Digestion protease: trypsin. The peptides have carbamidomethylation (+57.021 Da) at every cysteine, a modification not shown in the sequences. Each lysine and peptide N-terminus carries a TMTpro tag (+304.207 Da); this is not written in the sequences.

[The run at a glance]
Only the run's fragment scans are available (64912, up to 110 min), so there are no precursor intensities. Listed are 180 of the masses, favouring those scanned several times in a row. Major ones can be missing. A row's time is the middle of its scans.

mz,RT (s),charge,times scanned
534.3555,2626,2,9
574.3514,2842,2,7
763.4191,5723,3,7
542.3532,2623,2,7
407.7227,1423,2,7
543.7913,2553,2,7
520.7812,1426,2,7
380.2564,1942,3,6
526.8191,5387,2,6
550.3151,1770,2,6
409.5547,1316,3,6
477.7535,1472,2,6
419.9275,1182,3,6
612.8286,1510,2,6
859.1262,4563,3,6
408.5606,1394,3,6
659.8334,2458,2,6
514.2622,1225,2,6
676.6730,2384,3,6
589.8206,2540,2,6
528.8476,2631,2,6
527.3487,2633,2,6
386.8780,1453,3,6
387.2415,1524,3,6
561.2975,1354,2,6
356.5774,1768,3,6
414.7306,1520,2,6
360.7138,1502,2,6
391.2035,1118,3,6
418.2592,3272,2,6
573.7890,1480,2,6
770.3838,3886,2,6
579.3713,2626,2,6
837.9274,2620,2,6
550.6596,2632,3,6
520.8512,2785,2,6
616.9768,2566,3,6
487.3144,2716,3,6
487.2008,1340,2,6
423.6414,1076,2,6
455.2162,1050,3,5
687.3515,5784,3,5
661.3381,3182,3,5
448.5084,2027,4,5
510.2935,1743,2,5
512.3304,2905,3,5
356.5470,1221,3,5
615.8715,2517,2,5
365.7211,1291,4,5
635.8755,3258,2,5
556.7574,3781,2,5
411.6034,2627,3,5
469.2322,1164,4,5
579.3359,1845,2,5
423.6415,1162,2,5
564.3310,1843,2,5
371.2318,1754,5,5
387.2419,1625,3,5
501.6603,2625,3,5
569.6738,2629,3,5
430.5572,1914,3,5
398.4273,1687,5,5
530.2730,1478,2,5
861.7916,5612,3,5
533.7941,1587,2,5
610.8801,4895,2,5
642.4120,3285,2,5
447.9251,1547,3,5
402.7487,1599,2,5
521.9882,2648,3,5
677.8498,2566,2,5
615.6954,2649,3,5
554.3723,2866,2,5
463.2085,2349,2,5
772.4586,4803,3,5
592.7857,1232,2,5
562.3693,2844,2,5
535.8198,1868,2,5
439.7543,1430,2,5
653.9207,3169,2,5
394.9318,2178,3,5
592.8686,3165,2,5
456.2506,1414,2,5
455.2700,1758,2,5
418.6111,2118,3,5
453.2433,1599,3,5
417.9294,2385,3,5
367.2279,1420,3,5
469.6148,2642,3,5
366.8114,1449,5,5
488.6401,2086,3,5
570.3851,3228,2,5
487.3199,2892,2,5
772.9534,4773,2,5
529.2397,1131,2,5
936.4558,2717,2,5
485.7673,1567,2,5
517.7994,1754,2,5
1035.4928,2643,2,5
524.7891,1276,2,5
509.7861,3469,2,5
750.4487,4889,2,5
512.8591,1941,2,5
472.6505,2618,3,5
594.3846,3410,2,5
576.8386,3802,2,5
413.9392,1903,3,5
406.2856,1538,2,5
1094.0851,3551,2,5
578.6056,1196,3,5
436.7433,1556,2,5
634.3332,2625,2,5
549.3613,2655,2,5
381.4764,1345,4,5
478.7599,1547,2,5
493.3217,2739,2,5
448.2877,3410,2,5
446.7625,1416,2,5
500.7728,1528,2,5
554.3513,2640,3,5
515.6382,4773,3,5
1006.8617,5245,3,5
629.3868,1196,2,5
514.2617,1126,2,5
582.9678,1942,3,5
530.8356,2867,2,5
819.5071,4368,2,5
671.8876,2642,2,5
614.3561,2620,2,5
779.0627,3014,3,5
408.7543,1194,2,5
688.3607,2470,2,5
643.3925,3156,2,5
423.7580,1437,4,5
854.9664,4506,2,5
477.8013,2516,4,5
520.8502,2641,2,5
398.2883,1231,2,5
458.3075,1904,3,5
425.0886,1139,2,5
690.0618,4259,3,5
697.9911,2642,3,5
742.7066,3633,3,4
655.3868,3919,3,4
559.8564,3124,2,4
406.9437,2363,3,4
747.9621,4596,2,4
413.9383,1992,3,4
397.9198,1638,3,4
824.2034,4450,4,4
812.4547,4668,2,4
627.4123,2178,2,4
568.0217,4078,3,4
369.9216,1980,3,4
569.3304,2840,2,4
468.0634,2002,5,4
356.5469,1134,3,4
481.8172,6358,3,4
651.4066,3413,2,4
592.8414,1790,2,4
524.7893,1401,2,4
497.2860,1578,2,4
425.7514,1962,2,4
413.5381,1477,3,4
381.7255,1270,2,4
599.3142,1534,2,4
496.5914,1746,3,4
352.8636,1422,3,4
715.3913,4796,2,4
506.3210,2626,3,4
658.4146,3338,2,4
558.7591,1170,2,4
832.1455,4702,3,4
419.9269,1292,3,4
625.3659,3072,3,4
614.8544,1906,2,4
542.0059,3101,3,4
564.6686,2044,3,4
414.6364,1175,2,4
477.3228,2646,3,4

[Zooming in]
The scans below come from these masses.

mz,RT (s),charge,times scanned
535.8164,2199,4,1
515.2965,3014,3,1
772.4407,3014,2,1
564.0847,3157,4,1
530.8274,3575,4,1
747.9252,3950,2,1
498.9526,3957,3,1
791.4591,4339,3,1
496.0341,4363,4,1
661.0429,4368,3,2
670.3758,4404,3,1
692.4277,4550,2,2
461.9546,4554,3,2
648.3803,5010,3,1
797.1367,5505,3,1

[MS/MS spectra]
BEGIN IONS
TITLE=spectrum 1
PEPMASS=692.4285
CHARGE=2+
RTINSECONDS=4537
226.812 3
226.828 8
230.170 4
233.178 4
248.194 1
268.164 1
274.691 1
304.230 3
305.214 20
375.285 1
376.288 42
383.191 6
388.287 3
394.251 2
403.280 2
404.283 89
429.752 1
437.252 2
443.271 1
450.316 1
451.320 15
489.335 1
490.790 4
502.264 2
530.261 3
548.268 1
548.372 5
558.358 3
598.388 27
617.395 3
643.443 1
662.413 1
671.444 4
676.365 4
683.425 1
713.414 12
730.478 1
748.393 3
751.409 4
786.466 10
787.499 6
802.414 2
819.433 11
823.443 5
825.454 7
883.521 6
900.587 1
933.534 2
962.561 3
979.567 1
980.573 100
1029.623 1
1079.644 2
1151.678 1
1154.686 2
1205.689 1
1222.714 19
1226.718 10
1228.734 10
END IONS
ID: VPGLDFK
Certainty: confident
Other possibilities: -
Explained peaks:
| m/z | ion |
|---|---|
| 268.164 | int(PGL) |
| 305.214 | whole tag |
| 376.288 | a1 |
| 383.191 | int(PGLD) |
| 404.283 | b1 |
| 451.320 | y1 |
| 490.790 | y6++ |
| 530.261 | int(PGLDF) |
| 558.358 | b3 |
| 598.388 | y2 |
| 643.443 | a4 |
| 671.444 | b4 |
| 683.425 | parent-H2O++ |
| 713.414 | y3 |
| 786.466 | b5 |
| 883.521 | y5 |
| 933.534 | b6 |
| 962.561 | y6-H2O |
| 980.573 | y6 |
Probably mixed in: ALQLGIEASNINPK, charge 3, m/z 692.75; its peaks: b2 489.335, y2 548.372, b3 617.395, y3 662.413, b4 730.478, b5 787.499, b6 900.587, b7 1029.623

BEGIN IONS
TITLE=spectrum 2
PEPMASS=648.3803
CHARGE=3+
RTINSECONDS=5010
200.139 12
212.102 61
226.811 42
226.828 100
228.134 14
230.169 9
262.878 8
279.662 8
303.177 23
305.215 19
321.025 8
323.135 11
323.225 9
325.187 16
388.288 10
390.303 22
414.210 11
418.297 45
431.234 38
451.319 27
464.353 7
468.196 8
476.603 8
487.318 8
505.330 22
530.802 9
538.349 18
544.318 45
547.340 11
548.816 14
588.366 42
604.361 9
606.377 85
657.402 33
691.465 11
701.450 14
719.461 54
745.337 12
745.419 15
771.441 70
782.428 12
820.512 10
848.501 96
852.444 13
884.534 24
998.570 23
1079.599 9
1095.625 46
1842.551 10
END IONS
ID: LSTLEPNINLLQAGR
Certainty: confident
Other possibilities: -
Explained peaks:
| m/z | ion |
|---|---|
| 200.139 | int(NI-CO) |
| 212.102 | int(PN) |
| 228.134 | int(NI) |
| 303.177 | y3 |
| 305.215 | whole tag |
| 325.187 | int(PNI) |
| 390.303 | a1 |
| 414.210 | y4-NH3 |
| 418.297 | b1 |
| 431.234 | y4 |
| 487.318 | b2-H2O |
| 505.330 | b2 |
| 544.318 | y5 |
| 588.366 | b3-H2O |
| 606.377 | b3 |
| 657.402 | y6 |
| 691.465 | a4 |
| 701.450 | b4-H2O |
| 719.461 | b4 |
| 771.441 | y7 |
| 820.512 | a5 |
| 848.501 | b5 |
| 884.534 | y8 |
| 998.570 | y9 |
| 1095.625 | y10 |

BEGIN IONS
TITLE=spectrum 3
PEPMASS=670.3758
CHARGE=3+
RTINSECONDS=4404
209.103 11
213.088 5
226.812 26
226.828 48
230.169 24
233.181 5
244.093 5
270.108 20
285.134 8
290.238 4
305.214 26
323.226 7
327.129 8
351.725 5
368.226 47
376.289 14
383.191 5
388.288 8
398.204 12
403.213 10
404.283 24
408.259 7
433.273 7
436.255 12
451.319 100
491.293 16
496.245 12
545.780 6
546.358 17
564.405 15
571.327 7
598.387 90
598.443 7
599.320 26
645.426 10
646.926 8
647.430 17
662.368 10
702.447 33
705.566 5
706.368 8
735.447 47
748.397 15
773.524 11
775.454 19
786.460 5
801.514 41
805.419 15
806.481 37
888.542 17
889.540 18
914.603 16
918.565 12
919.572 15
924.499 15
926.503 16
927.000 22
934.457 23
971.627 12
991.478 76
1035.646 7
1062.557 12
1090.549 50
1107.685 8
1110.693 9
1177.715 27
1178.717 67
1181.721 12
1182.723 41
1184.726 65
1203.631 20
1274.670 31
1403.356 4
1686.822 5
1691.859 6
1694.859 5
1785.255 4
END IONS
ID: WT[+27.9949]QGEGVIAHFK
Certainty: probable
Other possibilities: -
Explained peaks:
| m/z | ion |
|---|---|
| 244.093 | int(GEG) |
| 305.214 | whole tag |
| 368.226 | y3++ |
| 451.319 | y1 |
| 491.293 | b1 |
| 598.387 | y2 |
| 706.368 | b10++ |
| 735.447 | y3 |
| 748.397 | b3 |
| 805.419 | b4 |
| 806.481 | y4 |
| 919.572 | y5 |
| 934.457 | b5 |
| 991.478 | b6 |
| 1062.557 | a7 |
| 1090.549 | b7 |
| 1203.631 | b8 |
| 1274.670 | b9 |

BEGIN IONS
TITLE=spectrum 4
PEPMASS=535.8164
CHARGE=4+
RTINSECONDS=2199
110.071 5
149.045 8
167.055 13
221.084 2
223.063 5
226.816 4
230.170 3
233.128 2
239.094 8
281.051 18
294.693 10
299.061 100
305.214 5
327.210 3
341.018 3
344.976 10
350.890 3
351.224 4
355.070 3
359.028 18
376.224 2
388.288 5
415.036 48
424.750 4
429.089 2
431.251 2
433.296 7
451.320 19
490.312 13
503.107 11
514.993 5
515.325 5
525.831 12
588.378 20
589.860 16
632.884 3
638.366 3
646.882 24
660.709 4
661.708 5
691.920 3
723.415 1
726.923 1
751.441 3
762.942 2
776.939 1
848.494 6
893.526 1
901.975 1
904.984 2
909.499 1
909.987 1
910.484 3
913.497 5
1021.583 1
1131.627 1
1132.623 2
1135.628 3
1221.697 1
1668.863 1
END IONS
ID: QKNAQNPYHK
Certainty: confident
Other possibilities: -
Explained peaks:
| m/z | ion |
|---|---|
| 110.071 | immonium H |
| 294.693 | y2++ |
| 305.214 | whole tag |
| 376.224 | y3++ |
| 424.750 | y4++ |
| 433.296 | b2++ |
| 451.320 | y1 |
| 490.312 | b3++ |
| 525.831 | b4++ |
| 588.378 | y2 |
| 589.860 | b5++ |
| 638.366 | b6-NH3++ |
| 646.882 | b6++ |
| 751.441 | y3 |
| 776.939 | b8++ |
| 848.494 | y4 |

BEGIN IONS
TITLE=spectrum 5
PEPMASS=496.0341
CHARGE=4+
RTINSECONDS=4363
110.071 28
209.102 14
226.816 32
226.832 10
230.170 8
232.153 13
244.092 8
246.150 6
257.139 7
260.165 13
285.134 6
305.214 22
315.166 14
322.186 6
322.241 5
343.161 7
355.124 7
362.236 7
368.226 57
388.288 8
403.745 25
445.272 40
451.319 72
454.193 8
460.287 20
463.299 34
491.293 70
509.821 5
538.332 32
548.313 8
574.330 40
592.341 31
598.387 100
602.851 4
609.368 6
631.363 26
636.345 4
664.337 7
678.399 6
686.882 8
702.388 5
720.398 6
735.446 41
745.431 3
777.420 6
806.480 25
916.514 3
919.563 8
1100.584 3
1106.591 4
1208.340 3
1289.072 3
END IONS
Relative to scan 3, this peptide measures about 28.00 Da lighter. The peaks in common include scan 3's b1, y1, y2, y3, y3++, y4 and y5. Shifted by that mass: that scan's b3 to 720.398, b4 to 777.420.
ID: WTQGEGVIAHFK
Certainty: confident
Other possibilities: -
Explained peaks:
| m/z | ion |
|---|---|
| 110.071 | immonium H |
| 209.102 | int(AH) |
| 244.092 | int(GEG) |
| 257.139 | int(HF-CO) |
| 285.134 | int(HF) |
| 305.214 | whole tag |
| 322.186 | int(IAH) |
| 343.161 | int(GEGV) |
| 368.226 | y3++ |
| 403.745 | y4++ |
| 451.319 | y1 |
| 460.287 | y5++ |
| 463.299 | a1 |
| 491.293 | b1 |
| 509.821 | y6++ |
| 538.332 | y7++ |
| 574.330 | b2-H2O |
| 592.341 | b2 |
| 598.387 | y2 |
| 602.851 | y8++ |
| 631.363 | y9++ |
| 686.882 | y10-NH3++ |
| 702.388 | b3-H2O |
| 720.398 | b3 |
| 735.446 | y3 |
| 777.420 | b4 |
| 806.480 | y4 |
| 919.563 | y5 |

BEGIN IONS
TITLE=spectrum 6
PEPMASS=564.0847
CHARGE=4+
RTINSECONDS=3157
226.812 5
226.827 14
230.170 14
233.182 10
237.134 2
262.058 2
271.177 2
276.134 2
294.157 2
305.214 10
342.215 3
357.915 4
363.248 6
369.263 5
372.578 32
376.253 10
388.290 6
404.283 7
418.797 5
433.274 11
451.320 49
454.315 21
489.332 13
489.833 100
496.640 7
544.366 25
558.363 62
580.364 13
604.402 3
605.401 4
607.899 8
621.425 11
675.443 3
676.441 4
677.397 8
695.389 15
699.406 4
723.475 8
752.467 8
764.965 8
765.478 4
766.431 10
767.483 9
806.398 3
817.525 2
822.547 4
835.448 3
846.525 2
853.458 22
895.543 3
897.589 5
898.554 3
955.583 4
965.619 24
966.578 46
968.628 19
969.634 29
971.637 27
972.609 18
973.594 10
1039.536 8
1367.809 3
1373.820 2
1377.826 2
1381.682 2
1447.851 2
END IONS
ID: KVAAHVWSADEK
Certainty: confident
Other possibilities: -
Explained peaks:
| m/z | ion |
|---|---|
| 237.134 | int(HV) |
| 305.214 | whole tag |
| 369.263 | b1++ |
| 372.578 | b5+++ |
| 418.797 | b2++ |
| 451.320 | y1 |
| 454.315 | b3++ |
| 489.833 | b4++ |
| 496.640 | b8+++ |
| 558.363 | b5++ |
| 580.364 | y2 |
| 607.899 | b6++ |
| 695.389 | y3 |
| 766.431 | y4 |
| 835.448 | y5-H2O |
| 853.458 | y5 |
| 1039.536 | y6 |

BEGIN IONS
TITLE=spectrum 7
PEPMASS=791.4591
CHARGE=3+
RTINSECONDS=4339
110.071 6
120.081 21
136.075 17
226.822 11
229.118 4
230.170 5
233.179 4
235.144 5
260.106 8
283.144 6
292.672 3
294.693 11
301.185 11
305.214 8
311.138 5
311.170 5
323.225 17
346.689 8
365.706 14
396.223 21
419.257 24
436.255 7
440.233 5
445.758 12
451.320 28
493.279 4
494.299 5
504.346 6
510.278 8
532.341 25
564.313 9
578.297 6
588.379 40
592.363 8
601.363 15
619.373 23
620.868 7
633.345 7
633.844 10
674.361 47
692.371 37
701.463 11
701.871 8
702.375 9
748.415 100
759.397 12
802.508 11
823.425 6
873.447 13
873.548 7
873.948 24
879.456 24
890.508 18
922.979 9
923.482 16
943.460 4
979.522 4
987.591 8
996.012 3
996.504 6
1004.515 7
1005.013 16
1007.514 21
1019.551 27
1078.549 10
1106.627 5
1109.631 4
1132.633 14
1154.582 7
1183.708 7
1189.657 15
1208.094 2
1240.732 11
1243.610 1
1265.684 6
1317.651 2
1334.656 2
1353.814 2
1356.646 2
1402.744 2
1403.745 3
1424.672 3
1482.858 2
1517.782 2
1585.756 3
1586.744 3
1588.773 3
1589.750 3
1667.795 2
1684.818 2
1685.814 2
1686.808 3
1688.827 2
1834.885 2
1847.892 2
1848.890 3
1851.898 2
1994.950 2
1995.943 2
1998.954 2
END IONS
ID: MGAQVVELGPVNATIHK
Certainty: confident
Other possibilities: -
Explained peaks:
| m/z | ion |
|---|---|
| 110.071 | immonium H |
| 294.693 | y2++ |
| 305.214 | whole tag |
| 311.170 | int(PVN) |
| 436.255 | b1 |
| 451.320 | y1 |
| 493.279 | b2 |
| 494.299 | y6++ |
| 564.313 | b3 |
| 588.379 | y2 |
| 592.363 | y8++ |
| 620.868 | y9++ |
| 674.361 | b4-H2O |
| 692.371 | b4 |
| 701.463 | y3 |
| 802.508 | y4 |
| 873.548 | y5 |
| 890.508 | b6 |
| 987.591 | y6 |
| 1019.551 | b7 |
| 1132.633 | b8 |
| 1183.708 | y8 |
| 1189.657 | b9 |
| 1240.732 | y9 |
| 1353.814 | y10 |
| 1482.858 | y11 |

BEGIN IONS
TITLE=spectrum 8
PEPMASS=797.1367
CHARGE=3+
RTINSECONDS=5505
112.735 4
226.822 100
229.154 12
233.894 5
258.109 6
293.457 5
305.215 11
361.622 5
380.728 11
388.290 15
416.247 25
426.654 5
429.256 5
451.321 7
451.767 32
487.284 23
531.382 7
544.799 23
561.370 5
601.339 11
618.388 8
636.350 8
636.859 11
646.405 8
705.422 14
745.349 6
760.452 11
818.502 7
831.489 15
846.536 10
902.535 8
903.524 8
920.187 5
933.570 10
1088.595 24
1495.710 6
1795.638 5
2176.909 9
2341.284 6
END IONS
ID: LLDNAAADLAAISGQKPL
Certainty: confident
Other possibilities: -
Explained peaks:
| m/z | ion |
|---|---|
| 229.154 | y2 |
| 258.109 | int(AAD) |
| 305.215 | whole tag |
| 531.382 | b2 |
| 618.388 | int(GQK) |
| 646.405 | b3 |
| 705.422 | int(SGQK) |
| 760.452 | b4 |
| 831.489 | b5 |
| 846.536 | y5 |
| 933.570 | y6 |
| 1088.595 | b8 |

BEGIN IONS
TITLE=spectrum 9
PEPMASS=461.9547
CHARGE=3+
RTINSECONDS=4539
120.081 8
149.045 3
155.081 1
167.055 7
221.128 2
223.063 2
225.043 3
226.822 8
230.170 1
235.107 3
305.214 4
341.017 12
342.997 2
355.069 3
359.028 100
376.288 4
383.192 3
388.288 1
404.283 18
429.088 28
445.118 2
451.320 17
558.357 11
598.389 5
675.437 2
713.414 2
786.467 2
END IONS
The same neutral mass as scan 1, in a different charge state and at about the same time. Recurring here: that scan's b1, b3, b5, y1, y2 and y3.
ID: VPGLDFK
Certainty: confident
Other possibilities: -
Explained peaks:
| m/z | ion |
|---|---|
| 120.081 | immonium F |
| 305.214 | whole tag |
| 376.288 | a1 |
| 383.192 | int(PGLD) |
| 404.283 | b1 |
| 451.320 | y1 |
| 558.357 | b3 |
| 598.389 | y2 |
| 713.414 | y3 |
| 786.467 | b5 |

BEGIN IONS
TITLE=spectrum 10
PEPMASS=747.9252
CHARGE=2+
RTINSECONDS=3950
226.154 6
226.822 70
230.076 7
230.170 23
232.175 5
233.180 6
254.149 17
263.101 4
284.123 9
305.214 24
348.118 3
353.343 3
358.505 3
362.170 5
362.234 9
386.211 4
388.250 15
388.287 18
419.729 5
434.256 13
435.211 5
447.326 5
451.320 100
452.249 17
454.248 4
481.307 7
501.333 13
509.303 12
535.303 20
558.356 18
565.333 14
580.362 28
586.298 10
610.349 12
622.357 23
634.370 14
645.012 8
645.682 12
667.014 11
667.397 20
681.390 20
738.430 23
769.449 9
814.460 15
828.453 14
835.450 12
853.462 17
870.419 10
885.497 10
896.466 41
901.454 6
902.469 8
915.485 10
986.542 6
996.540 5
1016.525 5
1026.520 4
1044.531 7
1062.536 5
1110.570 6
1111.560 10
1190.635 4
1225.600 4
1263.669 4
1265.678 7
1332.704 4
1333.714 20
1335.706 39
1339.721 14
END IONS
ID: GFTAFSEK
Certainty: confident
Other possibilities: -
Explained peaks:
| m/z | ion |
|---|---|
| 305.214 | whole tag |
| 362.234 | b1 |
| 451.320 | y1 |
| 481.307 | a2 |
| 509.303 | b2 |
| 580.362 | y2 |
| 610.349 | b3 |
| 667.397 | y3 |
| 681.390 | b4 |
| 814.460 | y4 |
| 828.453 | b5 |
| 885.497 | y5 |
| 915.485 | b6 |
| 986.542 | y6 |
| 1026.520 | b7-H2O |
| 1044.531 | b7 |

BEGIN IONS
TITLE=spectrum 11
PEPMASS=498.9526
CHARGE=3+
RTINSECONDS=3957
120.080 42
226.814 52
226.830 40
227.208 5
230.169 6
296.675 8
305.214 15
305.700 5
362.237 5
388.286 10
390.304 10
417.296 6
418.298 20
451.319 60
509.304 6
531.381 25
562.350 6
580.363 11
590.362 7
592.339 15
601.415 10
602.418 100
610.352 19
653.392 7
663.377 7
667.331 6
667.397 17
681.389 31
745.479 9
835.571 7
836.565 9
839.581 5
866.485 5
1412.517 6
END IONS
The same neutral mass as scan 10, in a different charge state and at about the same time. Shared peaks include that scan's b1, b2, b3, b4, y1, y2 and y3.
ID: GFTAFSEK
Certainty: confident
Other possibilities: -
Explained peaks:
| m/z | ion |
|---|---|
| 120.080 | immonium F |
| 305.214 | whole tag |
| 362.237 | b1 |
| 451.319 | y1 |
| 509.304 | b2 |
| 562.350 | y2-H2O |
| 580.363 | y2 |
| 592.339 | b3-H2O |
| 610.352 | b3 |
| 653.392 | a4 |
| 663.377 | b4-H2O |
| 667.397 | y3 |
| 681.389 | b4 |

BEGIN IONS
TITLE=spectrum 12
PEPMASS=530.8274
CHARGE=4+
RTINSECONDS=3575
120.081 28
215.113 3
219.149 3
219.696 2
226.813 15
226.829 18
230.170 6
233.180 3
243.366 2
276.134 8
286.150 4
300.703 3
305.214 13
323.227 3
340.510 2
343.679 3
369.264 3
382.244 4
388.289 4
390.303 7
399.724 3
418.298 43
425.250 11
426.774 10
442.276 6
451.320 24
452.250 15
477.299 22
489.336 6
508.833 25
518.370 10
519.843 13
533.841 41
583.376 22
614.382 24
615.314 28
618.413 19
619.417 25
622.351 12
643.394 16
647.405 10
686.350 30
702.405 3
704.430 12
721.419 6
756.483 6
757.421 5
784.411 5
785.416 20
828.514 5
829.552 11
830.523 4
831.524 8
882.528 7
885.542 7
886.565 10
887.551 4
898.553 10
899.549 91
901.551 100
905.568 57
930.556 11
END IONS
ID: KDTIVQNVYK
Certainty: confident
Other possibilities: -
Explained peaks:
| m/z | ion |
|---|---|
| 305.214 | whole tag |
| 369.264 | b1++ |
| 426.774 | b2++ |
| 451.320 | y1 |
| 477.299 | b3++ |
| 533.841 | b4++ |
| 583.376 | b5++ |
| 614.382 | y2 |
| 647.405 | b6++ |
| 704.430 | b7++ |

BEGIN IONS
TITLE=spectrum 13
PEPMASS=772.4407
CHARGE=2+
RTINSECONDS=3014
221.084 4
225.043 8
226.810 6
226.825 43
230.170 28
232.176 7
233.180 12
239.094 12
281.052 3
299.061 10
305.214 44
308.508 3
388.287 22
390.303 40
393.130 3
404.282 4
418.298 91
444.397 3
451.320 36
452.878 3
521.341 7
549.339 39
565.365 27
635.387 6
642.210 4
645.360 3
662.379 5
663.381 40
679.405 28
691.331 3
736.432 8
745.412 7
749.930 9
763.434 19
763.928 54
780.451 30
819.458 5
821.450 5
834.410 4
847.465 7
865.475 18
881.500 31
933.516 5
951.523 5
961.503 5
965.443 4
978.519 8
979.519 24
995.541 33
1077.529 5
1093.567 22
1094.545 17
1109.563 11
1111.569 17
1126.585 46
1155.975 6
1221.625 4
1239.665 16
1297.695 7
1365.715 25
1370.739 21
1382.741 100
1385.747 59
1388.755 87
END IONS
ID: LMNTTNNK
Certainty: confident
Other possibilities: -
Explained peaks:
| m/z | ion |
|---|---|
| 305.214 | whole tag |
| 390.303 | a1 |
| 418.298 | b1 |
| 451.320 | y1 |
| 521.341 | a2 |
| 549.339 | b2 |
| 565.365 | y2 |
| 635.387 | a3 |
| 662.379 | y3-NH3 |
| 663.381 | b3 |
| 679.405 | y3 |
| 763.434 | parent-H2O++ |
| 763.928 | parent-NH3++ |
| 780.451 | y4 |
| 847.465 | b5-H2O |
| 865.475 | b5 |
| 881.500 | y5 |
| 951.523 | a6 |
| 961.503 | b6-H2O |
| 978.519 | y6-NH3 |
| 979.519 | b6 |
| 995.541 | y6 |
| 1093.567 | b7 |
| 1109.563 | y7-NH3 |
| 1126.585 | y7 |

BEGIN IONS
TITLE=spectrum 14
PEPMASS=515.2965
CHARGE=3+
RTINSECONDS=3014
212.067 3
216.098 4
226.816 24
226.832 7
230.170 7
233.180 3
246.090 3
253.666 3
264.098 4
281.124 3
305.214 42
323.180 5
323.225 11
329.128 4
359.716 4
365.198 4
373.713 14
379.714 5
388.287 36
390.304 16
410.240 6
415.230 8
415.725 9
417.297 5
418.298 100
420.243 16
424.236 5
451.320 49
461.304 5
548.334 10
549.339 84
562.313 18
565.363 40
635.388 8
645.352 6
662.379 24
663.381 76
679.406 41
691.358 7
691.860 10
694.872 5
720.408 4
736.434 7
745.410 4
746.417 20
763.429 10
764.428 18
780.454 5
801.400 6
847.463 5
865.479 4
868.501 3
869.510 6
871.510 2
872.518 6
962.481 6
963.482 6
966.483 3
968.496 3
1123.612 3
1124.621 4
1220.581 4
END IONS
The same neutral mass as scan 13, in a different charge state and at about the same time. Recurring here: scan 13's b1, b2, b3, b5, y1, y2, y3 and y4.
ID: LMNTTNNK
Certainty: confident
Other possibilities: -
Explained peaks:
| m/z | ion |
|---|---|
| 216.098 | int(NT) |
| 246.090 | int(MN) |
| 305.214 | whole tag |
| 390.304 | a1 |
| 418.298 | b1 |
| 451.320 | y1 |
| 548.334 | y2-NH3 |
| 549.339 | b2 |
| 565.363 | y2 |
| 635.388 | a3 |
| 662.379 | y3-NH3 |
| 663.381 | b3 |
| 679.406 | y3 |
| 736.434 | a4 |
| 746.417 | b4-H2O |
| 763.429 | y4-NH3 |
| 764.428 | b4 |
| 780.454 | y4 |
| 847.463 | b5-H2O |
| 865.479 | b5 |

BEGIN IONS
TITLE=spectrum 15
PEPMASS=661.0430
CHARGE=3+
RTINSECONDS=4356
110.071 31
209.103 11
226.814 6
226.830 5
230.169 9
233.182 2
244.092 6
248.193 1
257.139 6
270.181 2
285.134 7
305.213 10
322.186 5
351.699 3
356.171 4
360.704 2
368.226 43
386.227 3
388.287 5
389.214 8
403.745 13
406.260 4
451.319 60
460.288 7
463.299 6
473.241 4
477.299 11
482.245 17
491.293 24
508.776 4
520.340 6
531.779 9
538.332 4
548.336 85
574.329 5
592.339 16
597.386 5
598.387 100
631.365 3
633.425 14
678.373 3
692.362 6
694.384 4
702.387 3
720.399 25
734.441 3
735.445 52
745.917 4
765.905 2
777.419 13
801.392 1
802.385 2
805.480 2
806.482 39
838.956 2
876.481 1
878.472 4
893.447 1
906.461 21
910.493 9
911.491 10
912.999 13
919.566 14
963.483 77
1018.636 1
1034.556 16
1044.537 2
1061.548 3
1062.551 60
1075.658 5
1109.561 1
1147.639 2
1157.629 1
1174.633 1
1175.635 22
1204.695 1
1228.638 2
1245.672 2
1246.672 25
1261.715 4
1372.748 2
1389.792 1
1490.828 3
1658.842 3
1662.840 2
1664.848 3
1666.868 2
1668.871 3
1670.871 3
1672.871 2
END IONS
The same neutral mass as scan 5, at another charge and at about the same time. The peaks in common include scan 5's y3, y3++, y4, y4++, y5, y5++, y7++ and y9++.
ID: WTQGEGVIAHFK
Certainty: confident
Other possibilities: -
Explained peaks:
| m/z | ion |
|---|---|
| 110.071 | immonium H |
| 209.103 | int(AH) |
| 244.092 | int(GEG) |
| 257.139 | int(HF-CO) |
| 270.181 | int(GVI) |
| 285.134 | int(HF) |
| 305.213 | whole tag |
| 322.186 | int(IAH) |
| 356.171 | int(AHF) |
| 368.226 | y3++ |
| 403.745 | y4++ |
| 451.319 | y1 |
| 460.288 | y5++ |
| 463.299 | a1 |
| 491.293 | b1 |
| 538.332 | y7++ |
| 574.329 | b2-H2O |
| 592.339 | b2 |
| 598.387 | y2 |
| 631.365 | y9++ |
| 692.362 | b10++ |
| 702.387 | b3-H2O |
| 720.399 | b3 |
| 735.445 | y3 |
| 745.917 | y11++ |
| 765.905 | b11++ |
| 777.419 | b4 |
| 806.482 | y4 |
| 878.472 | a5 |
| 906.461 | b5 |
| 919.566 | y5 |
| 963.483 | b6 |
| 1018.636 | y6 |
| 1034.556 | a7 |
| 1044.537 | b7-H2O |
| 1062.551 | b7 |
| 1075.658 | y7 |
| 1147.639 | a8 |
| 1157.629 | b8-H2O |
| 1175.635 | b8 |
| 1204.695 | y8 |
| 1246.672 | b9 |
| 1261.715 | y9 |
| 1372.748 | y10-NH3 |
| 1490.828 | y11 |

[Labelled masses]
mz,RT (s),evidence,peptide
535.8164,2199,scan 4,QKNAQNPYHK
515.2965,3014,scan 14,LMNTTNNK
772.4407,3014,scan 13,LMNTTNNK
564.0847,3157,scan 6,KVAAHVWSADEK
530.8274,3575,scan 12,KDTIVQNVYK
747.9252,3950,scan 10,GFTAFSEK
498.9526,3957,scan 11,GFTAFSEK
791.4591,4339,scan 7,MGAQVVELGPVNATIHK
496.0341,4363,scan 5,WTQGEGVIAHFK
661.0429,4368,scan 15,WTQGEGVIAHFK
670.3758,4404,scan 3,WT[+27.9949]QGEGVIAHFK
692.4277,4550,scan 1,VPGLDFK
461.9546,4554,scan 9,VPGLDFK
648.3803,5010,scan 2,LSTLEPNINLLQAGR
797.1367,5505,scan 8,LLDNAAADLAAISGQKPL